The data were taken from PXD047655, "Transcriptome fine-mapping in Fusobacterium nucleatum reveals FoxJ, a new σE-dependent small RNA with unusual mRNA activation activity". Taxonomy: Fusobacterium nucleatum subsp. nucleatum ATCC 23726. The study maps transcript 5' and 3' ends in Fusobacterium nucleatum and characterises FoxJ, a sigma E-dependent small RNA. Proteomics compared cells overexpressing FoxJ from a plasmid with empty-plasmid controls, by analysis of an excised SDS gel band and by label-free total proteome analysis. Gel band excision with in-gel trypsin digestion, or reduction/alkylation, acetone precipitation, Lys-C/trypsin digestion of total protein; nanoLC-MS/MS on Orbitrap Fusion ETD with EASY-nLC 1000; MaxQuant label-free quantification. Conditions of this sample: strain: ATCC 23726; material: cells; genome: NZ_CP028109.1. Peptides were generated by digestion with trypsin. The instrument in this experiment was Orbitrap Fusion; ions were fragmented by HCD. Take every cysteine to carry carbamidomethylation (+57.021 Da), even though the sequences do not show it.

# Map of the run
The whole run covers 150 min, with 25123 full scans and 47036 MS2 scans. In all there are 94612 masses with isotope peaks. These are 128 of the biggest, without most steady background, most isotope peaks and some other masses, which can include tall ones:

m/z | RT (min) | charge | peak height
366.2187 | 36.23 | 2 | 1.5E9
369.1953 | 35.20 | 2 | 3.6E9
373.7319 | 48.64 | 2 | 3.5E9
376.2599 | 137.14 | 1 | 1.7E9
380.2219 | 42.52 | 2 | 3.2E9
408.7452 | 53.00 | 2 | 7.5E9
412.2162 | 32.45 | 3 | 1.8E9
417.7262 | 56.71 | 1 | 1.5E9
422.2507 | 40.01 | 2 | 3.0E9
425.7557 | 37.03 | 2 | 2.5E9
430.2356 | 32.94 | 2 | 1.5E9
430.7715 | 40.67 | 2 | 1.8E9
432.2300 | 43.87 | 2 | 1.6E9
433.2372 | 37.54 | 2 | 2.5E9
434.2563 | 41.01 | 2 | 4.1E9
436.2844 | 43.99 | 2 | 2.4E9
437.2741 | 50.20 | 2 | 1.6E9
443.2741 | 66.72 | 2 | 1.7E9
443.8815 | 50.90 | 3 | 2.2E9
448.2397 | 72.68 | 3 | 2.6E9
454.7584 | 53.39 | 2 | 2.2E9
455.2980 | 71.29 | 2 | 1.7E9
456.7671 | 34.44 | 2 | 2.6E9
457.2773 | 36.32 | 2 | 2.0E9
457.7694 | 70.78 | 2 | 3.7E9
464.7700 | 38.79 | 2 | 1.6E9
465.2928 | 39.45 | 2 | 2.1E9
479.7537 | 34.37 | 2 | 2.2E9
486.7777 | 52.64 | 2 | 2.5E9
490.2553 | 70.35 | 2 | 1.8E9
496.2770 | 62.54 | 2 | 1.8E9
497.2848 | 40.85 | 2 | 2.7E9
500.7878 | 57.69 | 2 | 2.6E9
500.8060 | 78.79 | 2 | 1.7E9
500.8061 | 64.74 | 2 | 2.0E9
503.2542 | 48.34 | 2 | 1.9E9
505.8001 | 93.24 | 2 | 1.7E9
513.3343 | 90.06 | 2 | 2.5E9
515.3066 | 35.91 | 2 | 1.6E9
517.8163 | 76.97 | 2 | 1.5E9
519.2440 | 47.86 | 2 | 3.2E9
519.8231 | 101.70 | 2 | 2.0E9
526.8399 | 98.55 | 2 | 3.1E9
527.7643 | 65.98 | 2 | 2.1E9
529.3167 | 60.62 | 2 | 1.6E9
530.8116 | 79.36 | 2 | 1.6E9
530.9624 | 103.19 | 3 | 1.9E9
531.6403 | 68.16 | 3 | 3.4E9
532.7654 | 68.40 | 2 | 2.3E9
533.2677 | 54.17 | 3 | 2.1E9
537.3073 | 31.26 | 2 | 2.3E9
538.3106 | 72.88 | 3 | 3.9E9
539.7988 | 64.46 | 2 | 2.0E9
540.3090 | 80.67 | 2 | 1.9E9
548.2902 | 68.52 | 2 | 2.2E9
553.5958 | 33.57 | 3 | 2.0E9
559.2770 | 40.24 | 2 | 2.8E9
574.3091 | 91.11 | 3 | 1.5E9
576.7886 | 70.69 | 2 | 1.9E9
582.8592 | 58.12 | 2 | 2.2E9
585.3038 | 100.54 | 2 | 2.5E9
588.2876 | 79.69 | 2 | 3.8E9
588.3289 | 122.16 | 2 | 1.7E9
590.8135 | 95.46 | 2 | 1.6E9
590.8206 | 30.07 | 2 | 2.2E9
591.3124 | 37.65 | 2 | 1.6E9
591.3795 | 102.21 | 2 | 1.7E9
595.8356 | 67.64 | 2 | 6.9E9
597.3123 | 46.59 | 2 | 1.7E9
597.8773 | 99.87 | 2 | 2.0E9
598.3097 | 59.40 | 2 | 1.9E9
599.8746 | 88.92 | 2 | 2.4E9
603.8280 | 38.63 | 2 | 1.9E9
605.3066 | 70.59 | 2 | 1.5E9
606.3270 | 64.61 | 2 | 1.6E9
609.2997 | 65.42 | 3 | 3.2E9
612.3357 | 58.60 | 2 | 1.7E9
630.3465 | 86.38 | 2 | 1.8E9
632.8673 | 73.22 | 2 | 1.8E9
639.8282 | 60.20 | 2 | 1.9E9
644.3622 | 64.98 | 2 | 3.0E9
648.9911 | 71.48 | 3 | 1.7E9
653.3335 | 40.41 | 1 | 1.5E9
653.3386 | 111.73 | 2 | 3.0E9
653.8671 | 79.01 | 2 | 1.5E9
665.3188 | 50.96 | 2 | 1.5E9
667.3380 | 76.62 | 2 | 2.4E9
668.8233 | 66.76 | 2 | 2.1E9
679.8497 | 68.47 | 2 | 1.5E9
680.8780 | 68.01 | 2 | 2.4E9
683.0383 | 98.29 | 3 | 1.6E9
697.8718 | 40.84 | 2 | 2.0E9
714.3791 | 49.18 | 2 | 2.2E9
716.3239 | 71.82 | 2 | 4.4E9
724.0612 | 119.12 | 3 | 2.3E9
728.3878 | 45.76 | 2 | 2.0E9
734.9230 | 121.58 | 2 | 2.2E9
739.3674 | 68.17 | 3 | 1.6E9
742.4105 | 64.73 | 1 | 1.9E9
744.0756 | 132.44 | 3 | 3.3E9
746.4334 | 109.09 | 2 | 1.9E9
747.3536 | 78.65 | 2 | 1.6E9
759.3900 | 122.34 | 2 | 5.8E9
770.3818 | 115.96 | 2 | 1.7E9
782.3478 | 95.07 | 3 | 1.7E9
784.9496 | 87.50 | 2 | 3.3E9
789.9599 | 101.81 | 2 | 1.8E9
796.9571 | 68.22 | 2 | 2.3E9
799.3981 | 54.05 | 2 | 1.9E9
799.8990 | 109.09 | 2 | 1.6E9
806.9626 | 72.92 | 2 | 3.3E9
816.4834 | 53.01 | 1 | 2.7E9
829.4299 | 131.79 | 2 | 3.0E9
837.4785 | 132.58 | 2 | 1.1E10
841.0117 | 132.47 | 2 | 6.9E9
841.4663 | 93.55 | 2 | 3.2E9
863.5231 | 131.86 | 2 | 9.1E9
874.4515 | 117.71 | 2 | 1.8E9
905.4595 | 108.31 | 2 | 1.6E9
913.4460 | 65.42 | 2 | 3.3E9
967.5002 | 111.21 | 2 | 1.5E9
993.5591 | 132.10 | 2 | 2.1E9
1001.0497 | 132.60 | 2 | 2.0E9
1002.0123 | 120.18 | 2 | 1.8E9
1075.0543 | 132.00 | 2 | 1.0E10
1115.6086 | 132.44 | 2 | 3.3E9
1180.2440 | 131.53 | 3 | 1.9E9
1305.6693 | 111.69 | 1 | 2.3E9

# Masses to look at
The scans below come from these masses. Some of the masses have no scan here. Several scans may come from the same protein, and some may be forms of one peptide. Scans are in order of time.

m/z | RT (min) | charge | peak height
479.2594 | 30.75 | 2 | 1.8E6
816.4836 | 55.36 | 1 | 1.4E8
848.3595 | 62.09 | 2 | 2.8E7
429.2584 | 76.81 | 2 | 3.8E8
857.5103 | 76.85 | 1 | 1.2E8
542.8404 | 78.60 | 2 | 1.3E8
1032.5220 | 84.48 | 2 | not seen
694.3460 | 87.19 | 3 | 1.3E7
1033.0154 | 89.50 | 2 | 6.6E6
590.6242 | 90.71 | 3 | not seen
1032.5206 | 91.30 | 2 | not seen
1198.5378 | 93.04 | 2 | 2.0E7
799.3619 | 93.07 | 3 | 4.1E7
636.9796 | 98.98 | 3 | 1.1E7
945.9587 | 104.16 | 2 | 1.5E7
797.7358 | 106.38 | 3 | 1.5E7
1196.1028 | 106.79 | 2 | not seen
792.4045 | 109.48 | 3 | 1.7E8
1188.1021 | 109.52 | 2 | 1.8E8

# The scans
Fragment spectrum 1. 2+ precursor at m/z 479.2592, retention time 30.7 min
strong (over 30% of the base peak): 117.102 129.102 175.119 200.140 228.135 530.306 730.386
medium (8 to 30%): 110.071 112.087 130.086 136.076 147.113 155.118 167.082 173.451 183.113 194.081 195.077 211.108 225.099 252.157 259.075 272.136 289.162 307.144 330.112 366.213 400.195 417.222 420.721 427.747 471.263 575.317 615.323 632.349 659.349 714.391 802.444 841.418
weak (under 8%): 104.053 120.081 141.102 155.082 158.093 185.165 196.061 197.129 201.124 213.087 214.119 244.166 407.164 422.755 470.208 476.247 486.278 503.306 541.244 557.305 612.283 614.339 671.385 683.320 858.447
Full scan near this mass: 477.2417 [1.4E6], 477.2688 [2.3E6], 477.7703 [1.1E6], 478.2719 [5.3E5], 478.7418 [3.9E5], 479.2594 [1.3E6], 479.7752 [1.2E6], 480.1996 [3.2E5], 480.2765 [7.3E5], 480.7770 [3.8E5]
Potential peptides:
#1 VQAEIQNR | confident
Labelled peaks:
a2 200.140
y6 730.386
b2 228.135
y1 175.119
y4 530.306
y5 659.349
b2-NH3 211.108
y3 417.222
y7-NH3 841.418
y7-H2O(2+) 420.721
imm R-NH3 112.087
y3-NH3 400.195
y2-NH3 272.136
y2 289.162
y7 858.447
y1-NH3 158.093

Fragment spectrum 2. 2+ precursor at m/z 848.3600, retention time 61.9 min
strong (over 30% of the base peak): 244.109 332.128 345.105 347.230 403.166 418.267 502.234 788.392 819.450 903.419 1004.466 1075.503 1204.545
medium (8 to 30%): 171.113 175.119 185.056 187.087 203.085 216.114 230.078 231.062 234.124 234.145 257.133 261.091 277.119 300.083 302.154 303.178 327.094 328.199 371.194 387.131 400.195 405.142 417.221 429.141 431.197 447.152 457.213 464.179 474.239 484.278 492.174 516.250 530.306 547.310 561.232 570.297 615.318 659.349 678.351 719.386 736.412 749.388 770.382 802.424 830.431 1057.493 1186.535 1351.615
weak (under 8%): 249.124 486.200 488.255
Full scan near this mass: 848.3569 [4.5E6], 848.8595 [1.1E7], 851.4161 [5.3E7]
Potential peptides:
#1 DN[Deamidated]NFEATDEELNQR | leaning
#2 DNN[Deamidated]FEATDEELNQR | doubtful
Labelled peaks (top candidate):
y9 1075.503
y8 1004.466
y6 788.392
y10 1204.545
y7 903.419
b3 345.105
y1 175.119
y4 530.306
y5 659.349
y11 1351.615
y3 417.221
int. N[Deamidated]N 230.078
b2 231.062
y10-H2O 1186.535
b3-H2O 327.094
int. FE 277.119
y2 303.178
y9-H2O 1057.493
b4 492.174
y3-NH3 400.195
a4 464.179
y6-H2O 770.382
int. FE-CO 249.124

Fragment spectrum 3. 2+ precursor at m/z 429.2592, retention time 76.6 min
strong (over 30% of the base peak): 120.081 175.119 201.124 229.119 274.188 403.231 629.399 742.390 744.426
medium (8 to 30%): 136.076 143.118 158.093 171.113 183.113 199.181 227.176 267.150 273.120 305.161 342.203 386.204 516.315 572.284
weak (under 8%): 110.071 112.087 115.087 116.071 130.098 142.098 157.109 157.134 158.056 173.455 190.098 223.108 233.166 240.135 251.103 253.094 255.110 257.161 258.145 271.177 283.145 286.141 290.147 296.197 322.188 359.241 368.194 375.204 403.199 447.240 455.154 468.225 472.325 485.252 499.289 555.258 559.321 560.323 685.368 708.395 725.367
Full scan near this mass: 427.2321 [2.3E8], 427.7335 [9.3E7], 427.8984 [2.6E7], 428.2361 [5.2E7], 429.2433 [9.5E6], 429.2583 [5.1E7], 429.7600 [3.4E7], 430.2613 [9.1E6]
Potential peptides:
#1 IDLILDR | confident
Labelled peaks:
y1 175.119
b2 229.119
y5 629.399
y6 744.426
y3 403.231
a2 201.124
y4 516.315
y2-NH3 273.120
int. LI-CO 199.181
y3-NH3 386.204
y1-NH3 158.093
b3 342.203
int. LI 227.176
y2 290.147
imm R-NH3 112.087
y1-H2O 157.109
y4-NH3 499.289

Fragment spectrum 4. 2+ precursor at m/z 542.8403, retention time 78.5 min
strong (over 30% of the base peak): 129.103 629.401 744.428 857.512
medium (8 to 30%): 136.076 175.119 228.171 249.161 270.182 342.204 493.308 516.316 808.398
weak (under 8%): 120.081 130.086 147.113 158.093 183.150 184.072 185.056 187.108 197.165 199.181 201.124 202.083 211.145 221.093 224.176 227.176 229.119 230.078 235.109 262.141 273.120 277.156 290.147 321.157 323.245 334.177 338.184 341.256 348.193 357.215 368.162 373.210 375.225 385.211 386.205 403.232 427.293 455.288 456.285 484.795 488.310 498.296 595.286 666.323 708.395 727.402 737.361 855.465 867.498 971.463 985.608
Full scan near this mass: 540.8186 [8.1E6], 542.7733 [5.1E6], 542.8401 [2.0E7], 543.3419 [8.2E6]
Compared with scan 3, the neutral mass is about 227.16 Da heavier. Shared peaks include that scan's y1, y2, y3, y4, y5 and y6. Moved by the same mass: that scan's b2 to 456.285 (b4 here).
Potential peptides:
#1 VKIDLILDR | confident
Labelled peaks:
y7 857.512
y6 744.428
y5 629.401
y1 175.119
b2 228.171
int. IDL 342.204
y4 516.316
y8(2+) 493.308
y3 403.232
b3 341.256
int. ID 229.119
y3-NH3 386.205
int. LI-CO 199.181
int. IDLI 455.288
y2-NH3 273.120
int. ID-CO 201.124
y8 985.608
y1-NH3 158.093
int. LI 227.176
y2 290.147
b3-H2O 323.245
b2-NH3 211.145
y8-NH3(2+) 484.795
y6-NH3 727.402
int. KID 357.215
b4 456.285
Probable second peptide in the scan: NDFGYLIDK, charge 2, m/z 542.77; its peaks: y1 147.113, b2 230.078, y2 262.141, y3 375.225, y4 488.310, y6 708.395, y7 855.465

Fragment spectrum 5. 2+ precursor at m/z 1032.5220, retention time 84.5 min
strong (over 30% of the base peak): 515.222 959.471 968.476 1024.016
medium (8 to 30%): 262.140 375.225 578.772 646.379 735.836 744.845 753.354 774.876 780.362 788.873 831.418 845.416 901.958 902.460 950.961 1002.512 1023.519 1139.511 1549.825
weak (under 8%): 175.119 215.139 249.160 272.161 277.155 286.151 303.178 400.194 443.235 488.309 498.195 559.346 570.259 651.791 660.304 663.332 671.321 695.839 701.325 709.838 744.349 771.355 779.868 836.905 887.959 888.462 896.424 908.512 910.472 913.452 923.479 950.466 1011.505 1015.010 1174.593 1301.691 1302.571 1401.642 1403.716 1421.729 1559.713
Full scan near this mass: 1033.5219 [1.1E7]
Potential peptides:
#1 RENDRIENEYVSALLDK | confident
Labelled peaks:
b16(2+) 959.471
b4 515.222
precursor-NH3(2+) 1024.016
b14(2+) 845.416
b13(2+) 788.873
precursor-H2O(2+) 1023.519
b15(2+) iso1 902.460
b16-NH3(2+) 950.961
y2 262.140
b15(2+) 901.958
y13 1549.825
b12(2+) 753.354
b9-NH3 1139.511
y3 375.225
y6 646.379
b13-NH3(2+) 780.362
b9(2+) 578.772
b12-NH3(2+) 744.845
b16-H2O(2+) 950.466
b9-NH3(2+) 570.259
b10(2+) 660.304
y4 488.309
b11-NH3(2+) 701.325
b7-NH3 896.424
b10-NH3 1302.571
b11(2+) 709.838
b10-NH3(2+) 651.791
b2 286.151
b7 913.452
b14-NH3(2+) 836.905
int. SAL 272.161
y8 908.512
b13-H2O(2+) 779.868
b4-NH3 498.195
b3 400.194
b11-NH3 1401.642
y5 559.346
b12-H2O(2+) 744.349
b13-NH3 1559.713
b5 671.321

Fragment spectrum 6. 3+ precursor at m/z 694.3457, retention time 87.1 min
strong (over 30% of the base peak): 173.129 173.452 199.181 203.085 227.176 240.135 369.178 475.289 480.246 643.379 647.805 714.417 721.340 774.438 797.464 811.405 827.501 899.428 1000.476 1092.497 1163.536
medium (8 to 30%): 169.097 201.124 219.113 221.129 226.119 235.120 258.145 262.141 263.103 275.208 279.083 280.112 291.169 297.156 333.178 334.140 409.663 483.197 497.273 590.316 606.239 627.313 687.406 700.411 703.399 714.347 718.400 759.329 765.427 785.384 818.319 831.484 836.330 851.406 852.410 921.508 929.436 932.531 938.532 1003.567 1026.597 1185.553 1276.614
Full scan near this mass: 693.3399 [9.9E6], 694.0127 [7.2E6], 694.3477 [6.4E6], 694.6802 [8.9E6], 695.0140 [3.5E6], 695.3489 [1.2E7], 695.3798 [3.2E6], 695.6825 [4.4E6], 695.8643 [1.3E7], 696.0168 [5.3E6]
Potential peptides:
#1 M[Oxidation]MGGNVETFAAQLAPAAEKK isolated at M+1 | tentative
#2 MM[Oxidation]GGNVETFAAQLAPAAEKK isolated at M+1 | doubtful
Labelled peaks (top candidate):
y6 643.379
y7 714.417
y4 475.289
y8 827.501
b8-H2O 818.319
y2 275.208
y10 1026.597
y9-NH3 938.532
b6 606.239
b2 279.083
b8 836.330

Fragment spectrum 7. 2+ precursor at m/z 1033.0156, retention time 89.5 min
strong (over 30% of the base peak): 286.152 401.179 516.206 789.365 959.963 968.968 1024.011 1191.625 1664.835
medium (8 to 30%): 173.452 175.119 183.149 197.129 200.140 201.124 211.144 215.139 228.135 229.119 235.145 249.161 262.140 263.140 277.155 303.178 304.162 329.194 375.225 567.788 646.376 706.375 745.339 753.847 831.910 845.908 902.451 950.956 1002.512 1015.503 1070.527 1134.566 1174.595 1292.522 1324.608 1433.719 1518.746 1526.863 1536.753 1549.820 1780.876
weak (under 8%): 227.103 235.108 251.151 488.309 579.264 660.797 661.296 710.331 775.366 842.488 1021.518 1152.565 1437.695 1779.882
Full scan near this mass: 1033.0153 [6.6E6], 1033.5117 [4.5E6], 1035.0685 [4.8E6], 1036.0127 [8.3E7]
Compared with scan 5, the neutral mass is about 0.99 Da heavier. Recurring here: scan 5's b2, y2, y3, y4, y6 and y13. Shifted by that mass, divided by the ion's charge: that scan's b3 to 401.179, b4 to 516.206, b9(2+) to 579.264, b10(2+) to 660.797, b11(2+) to 710.331.
Potential peptides:
#1 REN[Deamidated]DRIENEYVSALLDK | confident
Labelled peaks:
b16(2+) 959.963
b3 401.179
precursor-H2O(2+) 1024.011
b2 286.152
b4 516.206
b13(2+) 789.365
b14(2+) 845.908
b16-H2O(2+) 950.956
int. LD-CO 201.124
b15(2+) 902.451
y3 375.225
y2 262.140
int. LD 229.119
b12(2+) 753.847
y13 1549.820
y10-NH3 1134.566
b12-NH3(2+) 745.339
y10-NH3(2+) 567.788
y6 646.376
int. YV 263.140
y15 iso1 1780.876
int. YV-CO 235.145
b10(2+) iso1 661.296
b10(2+) 660.797
b9(2+) 579.264
y4 488.309
b11(2+) 710.331
y15 1779.882

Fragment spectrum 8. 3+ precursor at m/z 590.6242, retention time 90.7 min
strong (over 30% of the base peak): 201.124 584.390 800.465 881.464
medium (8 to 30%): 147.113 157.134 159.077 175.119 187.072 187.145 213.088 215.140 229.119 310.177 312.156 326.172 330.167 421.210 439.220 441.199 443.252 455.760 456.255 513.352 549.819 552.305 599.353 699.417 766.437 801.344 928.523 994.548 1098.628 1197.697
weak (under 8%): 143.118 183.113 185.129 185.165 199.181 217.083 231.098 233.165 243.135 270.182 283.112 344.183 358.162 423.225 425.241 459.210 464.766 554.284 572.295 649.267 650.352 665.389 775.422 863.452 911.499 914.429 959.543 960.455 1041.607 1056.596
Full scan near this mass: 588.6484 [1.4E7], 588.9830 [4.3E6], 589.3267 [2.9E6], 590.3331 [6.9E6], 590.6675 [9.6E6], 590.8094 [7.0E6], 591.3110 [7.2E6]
Potential peptides:
#1 MYGM[Oxidation]DVPALEEELKK isolated at M+1 | doubtful
#2 M[Oxidation]YGMDVPALEEELKK isolated at M+1 | doubtful
Labelled peaks (top candidate):
y1 147.113
y9 1056.596
b6-CH4SO 649.267
y8 959.543
y6 775.422

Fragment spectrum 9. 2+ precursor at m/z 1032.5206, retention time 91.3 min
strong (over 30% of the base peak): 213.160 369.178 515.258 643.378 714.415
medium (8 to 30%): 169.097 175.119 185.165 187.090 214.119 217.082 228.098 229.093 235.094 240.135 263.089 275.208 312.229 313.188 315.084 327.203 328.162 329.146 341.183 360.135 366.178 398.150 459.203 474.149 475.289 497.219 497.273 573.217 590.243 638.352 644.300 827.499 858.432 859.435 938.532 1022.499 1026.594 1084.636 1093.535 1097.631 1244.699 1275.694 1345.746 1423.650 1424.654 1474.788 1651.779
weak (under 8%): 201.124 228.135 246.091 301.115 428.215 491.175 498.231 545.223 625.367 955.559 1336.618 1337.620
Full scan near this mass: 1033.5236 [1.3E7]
Potential peptides:
#1 MMGGNVETFAAQLAPAAEKK | confident
Labelled peaks:
y6 643.378
y7 714.415
int. PAAE 369.178
int. PAAEK 497.273
y10 1026.594
y11 1097.631
int. APA 240.135
y13 1345.746
y14 1474.788
y2 275.208
y8 827.499
b5-NH3 474.149
y12 1244.699
int. AQL 313.188
y4 475.289
a2 235.094
int. GGNV 328.162
int. MGGN 360.135
int. GGN 229.093
b2 263.089
b6-NH3 573.217
y9-NH3 938.532
b6 590.243
y9 955.559
b5 491.175
y6-H2O 625.367
int. MGG 246.091

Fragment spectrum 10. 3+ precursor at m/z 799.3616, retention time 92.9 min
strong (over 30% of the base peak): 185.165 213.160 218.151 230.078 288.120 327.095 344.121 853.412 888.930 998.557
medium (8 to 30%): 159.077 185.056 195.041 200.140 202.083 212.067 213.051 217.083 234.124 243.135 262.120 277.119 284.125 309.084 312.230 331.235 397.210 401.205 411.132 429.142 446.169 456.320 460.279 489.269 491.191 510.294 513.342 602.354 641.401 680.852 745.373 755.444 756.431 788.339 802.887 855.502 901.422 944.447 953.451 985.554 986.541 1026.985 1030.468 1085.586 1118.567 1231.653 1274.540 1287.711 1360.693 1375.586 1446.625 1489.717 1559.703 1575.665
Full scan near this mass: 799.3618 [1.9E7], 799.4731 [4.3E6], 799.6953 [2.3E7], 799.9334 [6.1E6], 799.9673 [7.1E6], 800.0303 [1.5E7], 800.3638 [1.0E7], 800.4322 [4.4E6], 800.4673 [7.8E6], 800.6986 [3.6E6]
Potential peptides:
#1 DNNFEATDEELNQRMEEIAK | confident
Labelled peaks:
b2 230.078
y2 218.151
y15(2+) 888.930
b3 344.121
b3-NH3 327.095
y14(2+) 853.412
y16(2+) 953.451
b2-H2O 212.067
int. NF-CO 234.124
y9 1118.567
y12(2+) 745.373
y3 331.235
b2-NH3 213.051
y10 1231.653
y13(2+) 802.887
y16-H2O(2+) 944.447
int. FE 277.119
b4 491.191
y4 460.279
int. TD 217.083
y11 1360.693
y2-H2O 200.140
a2 202.083
y17(2+) 1026.985
int. NF 262.120
int. EL 243.135
y11(2+) 680.852
Probable second peptide in the scan: TGELLSPGEIIIDNK, charge 2, m/z 799.94; its peaks: b2 159.077, b3 288.120, b4 401.205, y4 489.269, y5 602.354, y9 998.557, y10 1085.586

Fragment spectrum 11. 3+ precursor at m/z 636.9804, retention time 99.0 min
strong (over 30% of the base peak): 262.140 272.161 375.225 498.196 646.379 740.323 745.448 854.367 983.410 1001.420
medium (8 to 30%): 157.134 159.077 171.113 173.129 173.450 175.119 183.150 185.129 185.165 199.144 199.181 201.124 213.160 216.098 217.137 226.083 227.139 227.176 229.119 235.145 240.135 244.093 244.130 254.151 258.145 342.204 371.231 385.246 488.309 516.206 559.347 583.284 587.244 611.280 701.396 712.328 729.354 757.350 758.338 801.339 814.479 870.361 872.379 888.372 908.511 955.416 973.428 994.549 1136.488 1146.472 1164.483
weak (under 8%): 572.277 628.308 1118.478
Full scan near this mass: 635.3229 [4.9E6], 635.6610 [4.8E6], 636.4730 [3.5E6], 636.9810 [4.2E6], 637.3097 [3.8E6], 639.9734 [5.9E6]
Relative to scan 7, this peptide measures about 156.10 Da lighter. Recurring here: scan 7's y2, y3, y4 and y6.
Potential peptides:
#1 EN[Deamidated]DRIENEYVSALLDK | tentative
#2 ENDRIEN[Deamidated]EYVSALLDK | doubtful
Labelled peaks (top candidate):
y6 646.379
b8-H2O 983.410
y7 745.448
b8 1001.420
y2 262.140
b7-H2O 854.367
y3 375.225
b6-H2O 740.323
int. SAL 272.161
b4-H2O 498.196
y4 488.309
b5-H2O 611.280
b7 872.379
a8 973.428
y5 559.347
int. LL-CO 199.181
b9 1164.483
int. LD-CO 201.124
y8 908.511
int. LL 227.176
int. VSA 258.145
b9-H2O 1146.472
b4 516.206
b6 758.338
int. VSA-H2O 240.135
int. EN-H2O 226.083
int. LLD 342.204
int. LD 229.119
int. SA 159.077
int. EN 244.093
int. VSAL 371.231
a9 1136.488
int. SALL 385.246
y2-H2O 244.130
int. AL-CO 157.134
int. EN-CO 216.098
int. AL 185.129
int. SAL-H2O 254.151

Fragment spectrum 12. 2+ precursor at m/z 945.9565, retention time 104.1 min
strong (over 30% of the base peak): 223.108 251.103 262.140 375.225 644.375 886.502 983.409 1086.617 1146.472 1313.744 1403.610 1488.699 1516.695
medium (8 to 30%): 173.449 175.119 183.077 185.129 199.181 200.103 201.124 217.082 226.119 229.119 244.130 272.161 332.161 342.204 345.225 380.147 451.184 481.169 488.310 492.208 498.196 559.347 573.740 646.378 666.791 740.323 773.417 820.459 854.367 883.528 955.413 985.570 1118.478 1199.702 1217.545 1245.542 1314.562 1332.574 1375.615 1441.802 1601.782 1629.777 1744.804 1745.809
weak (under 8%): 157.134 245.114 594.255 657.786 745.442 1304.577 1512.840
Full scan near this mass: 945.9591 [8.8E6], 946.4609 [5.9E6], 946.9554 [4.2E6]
Relative to scan 5, this peptide measures about 173.13 Da lighter. Shared peaks include scan 5's y2, y3, y4, y5 and y6. Shifted by that mass, divided by the ion's charge: that scan's b5 to 498.196 (b4 here), b7 to 740.323 (b6 here), b9(2+) to 492.208 (b8(2+) here), b10(2+) to 573.740 (b9(2+) here), b12(2+) to 666.791 (b11(2+) here).
Potential peptides:
#1 EN[Ammonia-loss]DRIENEYVSALLDK | leaning
Labelled peaks:
b8 983.409
y2 262.140
b9 1146.472
b12 1403.610
y3 375.225
b13 1516.695
a13 1488.699
a12 1375.615
a10 1217.545
b6 740.323
y6 646.378
b10 1245.542
b11-H2O 1314.562
b15 iso1 1745.809
y4 488.310
b15 1744.804
b11 1332.574
b7 854.367
a14 1601.782
b8(2+) 492.208
int. SAL 272.161
y2-H2O 244.130
b4 498.196
b14 1629.777
y5 559.347
b9(2+) 573.740
int. LD-CO 201.124
a8 955.413
a9 1118.478
int. LD 229.119
int. LLD 342.204
int. AL 185.129
b11(2+) 666.791
b4-NH3 481.169
b5-NH3 594.255
a11 1304.577
y7 745.442
b11-H2O(2+) 657.786
y2-NH3 245.114
int. AL-CO 157.134

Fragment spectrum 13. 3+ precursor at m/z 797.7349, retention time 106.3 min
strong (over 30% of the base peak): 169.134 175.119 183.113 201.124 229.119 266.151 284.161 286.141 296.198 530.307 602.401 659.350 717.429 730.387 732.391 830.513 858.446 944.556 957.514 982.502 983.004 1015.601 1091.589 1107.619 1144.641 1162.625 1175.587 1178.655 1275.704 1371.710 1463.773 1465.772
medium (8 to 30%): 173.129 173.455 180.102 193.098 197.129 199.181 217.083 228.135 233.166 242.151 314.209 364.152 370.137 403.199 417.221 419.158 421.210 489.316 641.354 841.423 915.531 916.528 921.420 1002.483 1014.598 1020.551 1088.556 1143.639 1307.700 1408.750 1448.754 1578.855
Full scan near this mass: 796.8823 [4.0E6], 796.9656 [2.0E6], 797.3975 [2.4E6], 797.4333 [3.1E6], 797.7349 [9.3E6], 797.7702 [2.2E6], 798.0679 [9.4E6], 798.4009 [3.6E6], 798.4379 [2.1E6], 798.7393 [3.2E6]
Compared with scan 1, the neutral mass is about 1433.68 Da heavier. Recurring here: scan 1's y1, y3, y4, y5, y6 and y7.
Potential peptides:
#1 LM[Oxidation]ETTTIDVPVSMVQAEIQNR | confident
Labelled peaks:
y7 858.446
int. VPV 296.198
y6 730.387
y10 1175.587
y1 175.119
y8 957.514
int. PVS-H2O 266.151
y5 659.350
int. PVS 284.161
y12 1371.710
y4 530.307
b2-CH4SO 197.129
b8 921.420
y7-NH3 841.423
y9 1088.556
y3 417.221
y7-NH3(2+) 421.210
b9-H2O 1002.483
Probable second peptide in the scan: IDGYTDFIGTEAYNLDLSVKR, charge 3, m/z 797.40; its peaks: b2 229.119, b3 286.141, y4 489.316, y5 602.401, y6 717.429, y7 830.513, y8 944.556, y9 1107.619, y10 1178.655, y11 1307.700, y12 1408.750, y13 1465.772, y14 1578.855

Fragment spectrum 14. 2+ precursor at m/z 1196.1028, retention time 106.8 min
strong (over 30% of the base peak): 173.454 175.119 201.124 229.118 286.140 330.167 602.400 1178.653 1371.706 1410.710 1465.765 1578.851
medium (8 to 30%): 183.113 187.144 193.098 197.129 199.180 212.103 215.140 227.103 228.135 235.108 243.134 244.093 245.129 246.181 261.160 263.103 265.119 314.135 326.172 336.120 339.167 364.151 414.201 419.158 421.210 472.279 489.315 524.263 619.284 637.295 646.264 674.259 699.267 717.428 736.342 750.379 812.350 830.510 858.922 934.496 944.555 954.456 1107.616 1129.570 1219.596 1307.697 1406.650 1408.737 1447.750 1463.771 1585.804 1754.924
Potential peptides:
#1 IDGYTDFIGTEAYNLDLSVKR isolated at M+1 | fairly confident
Labelled peaks:
y13 1465.765
y5 602.400
y1 175.119
b3 286.140
a2 201.124
y10 1178.653
y14 1578.851
b2 229.118
y11 1307.697
y9 1107.616
y6 717.428
y8 944.555
int. TDF 364.151
y13-H2O 1447.750
y4 489.315
y7 830.510
y12 1408.737
int. DGY 336.120
b7 812.350

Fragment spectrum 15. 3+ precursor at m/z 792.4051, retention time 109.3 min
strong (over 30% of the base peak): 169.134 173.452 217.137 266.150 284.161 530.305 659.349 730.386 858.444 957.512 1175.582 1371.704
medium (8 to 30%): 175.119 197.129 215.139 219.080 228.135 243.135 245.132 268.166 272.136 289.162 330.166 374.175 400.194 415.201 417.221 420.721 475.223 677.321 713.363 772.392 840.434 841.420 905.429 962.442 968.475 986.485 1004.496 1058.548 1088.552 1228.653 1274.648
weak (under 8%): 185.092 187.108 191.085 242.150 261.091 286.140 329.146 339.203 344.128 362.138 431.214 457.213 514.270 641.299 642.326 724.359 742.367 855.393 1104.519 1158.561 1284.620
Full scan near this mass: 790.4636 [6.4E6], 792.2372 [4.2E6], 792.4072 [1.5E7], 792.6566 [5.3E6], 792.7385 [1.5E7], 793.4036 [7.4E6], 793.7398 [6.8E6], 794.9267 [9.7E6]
Against scan 13, this peptide measures about 15.99 Da lighter. The peaks in common include that scan's y4, y5, y6, y7, y8, y9, y10 and y12. Shifted by that mass: that scan's b8 to 905.429.
Potential peptides:
#1 LMETTTIDVPVSMVQAEIQNR | confident
Labelled peaks:
y7 858.444
y6 730.386
int. VP-CO 169.134
y8 957.512
y10 1175.582
y5 659.349
y4 530.305
a2 217.137
int. PVS-H2O 266.150
y12 1371.704
int. PVS 284.161
int. VP 197.129
y3 417.221
y7-NH3 841.420
b2 245.132
b8 905.429
int. TI 215.139
y7-H2O 840.434
y1 175.119
y9 1088.552
b9-H2O 986.485
y7-H2O(2+) 420.721
y2 289.162
b9 1004.496
int. VQ 228.135
y6-NH3 713.363
int. EI 243.135
int. TID 330.166
y2-NH3 272.136
b7-H2O 772.392
b3 374.175
y11 1274.648
int. SM 219.080
y3-NH3 400.194
b6 677.321
b4 475.223
int. PVSM 415.201
int. ME 261.091
y10-NH3 1158.561
int. PVSMV 514.270
int. IQ 242.150
int. QAE 329.146
int. VS 187.108
y5-NH3 642.326
int. SM-CO 191.085
int. MET 362.138
int. TTID 431.214
b4-H2O 457.213
int. MET-H2O 344.128

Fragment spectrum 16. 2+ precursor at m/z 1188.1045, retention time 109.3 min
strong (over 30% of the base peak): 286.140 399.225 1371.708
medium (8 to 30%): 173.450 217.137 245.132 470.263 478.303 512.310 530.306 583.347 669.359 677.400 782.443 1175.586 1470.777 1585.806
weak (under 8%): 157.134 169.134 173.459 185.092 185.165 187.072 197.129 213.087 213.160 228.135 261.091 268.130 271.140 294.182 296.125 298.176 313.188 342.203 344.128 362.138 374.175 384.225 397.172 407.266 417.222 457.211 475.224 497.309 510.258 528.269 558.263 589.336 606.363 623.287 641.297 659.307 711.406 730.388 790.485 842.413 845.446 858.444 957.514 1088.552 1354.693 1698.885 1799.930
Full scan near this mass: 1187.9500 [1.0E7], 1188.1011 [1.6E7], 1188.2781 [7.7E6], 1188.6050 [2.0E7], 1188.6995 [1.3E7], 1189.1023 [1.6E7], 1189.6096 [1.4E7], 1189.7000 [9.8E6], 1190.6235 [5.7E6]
The same neutral mass as scan 15, in a different charge state and at about the same time. The peaks in common include scan 15's y3, y4, y6, y7, y8, y9, y10 and y12.
Potential peptides:
#1 LMETTTIDVPVSMVQAEIQNR | confident
Labelled peaks:
y12 1371.708
y14 1585.806
y13 1470.777
a2 217.137
y10 1175.586
y4 530.306
b2 245.132
y7 858.444
y8 957.514
y6 730.388
y12-NH3 1354.693
y15 1698.885
y3 417.222
b3 374.175
b4-H2O 457.211
int. MET-H2O 344.128
b4 475.224
y9 1088.552
y16 1799.930
int. MET 362.138
b5-H2O 558.263
b6-H2O 659.307

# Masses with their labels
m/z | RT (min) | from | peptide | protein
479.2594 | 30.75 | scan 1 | VQAEIQNR | tig
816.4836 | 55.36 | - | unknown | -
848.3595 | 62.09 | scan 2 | DN[Deamidated]NFEATDEELNQR (site uncertain) | tig
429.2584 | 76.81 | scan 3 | IDLILDR | tig
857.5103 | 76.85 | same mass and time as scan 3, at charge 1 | IDLILDR | tig
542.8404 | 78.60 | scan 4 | VKIDLILDR | tig
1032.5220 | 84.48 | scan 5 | RENDRIENEYVSALLDK | tig
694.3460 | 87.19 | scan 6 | M[Oxidation]MGGNVETFAAQLAPAAEKK isolated at M+1 (site uncertain) | tig
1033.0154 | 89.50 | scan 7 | REN[Deamidated]DRIENEYVSALLDK | tig
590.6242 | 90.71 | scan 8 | MYGM[Oxidation]DVPALEEELKK isolated at M+1 (only a guess) | tig, if the peptide is right
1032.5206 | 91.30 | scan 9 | MMGGNVETFAAQLAPAAEKK | tig
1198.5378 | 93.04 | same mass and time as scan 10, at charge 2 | DNNFEATDEELNQRMEEIAK | tig
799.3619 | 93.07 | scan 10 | DNNFEATDEELNQRMEEIAK | tig
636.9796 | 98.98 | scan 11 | EN[Deamidated]DRIENEYVSALLDK (site uncertain) | tig
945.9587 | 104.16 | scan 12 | EN[Ammonia-loss]DRIENEYVSALLDK (uncertain) | tig, if the peptide is right
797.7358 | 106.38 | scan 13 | LM[Oxidation]ETTTIDVPVSMVQAEIQNR | tig
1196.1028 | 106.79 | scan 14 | IDGYTDFIGTEAYNLDLSVKR isolated at M+1 | ompF
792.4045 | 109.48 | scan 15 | LMETTTIDVPVSMVQAEIQNR | tig
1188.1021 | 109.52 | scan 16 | LMETTTIDVPVSMVQAEIQNR | tig

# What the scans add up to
- Scans 1, 2, 3, 4, 5, 6, 7, 9, 10, 11, 13, 15 and 16: 9 peptides of Trigger factor (tig, Q8R5Z2). These scans cover residues 276-313, 334-362 and 366-385 of its 429 residues. Scans 8 and 12 may belong here too.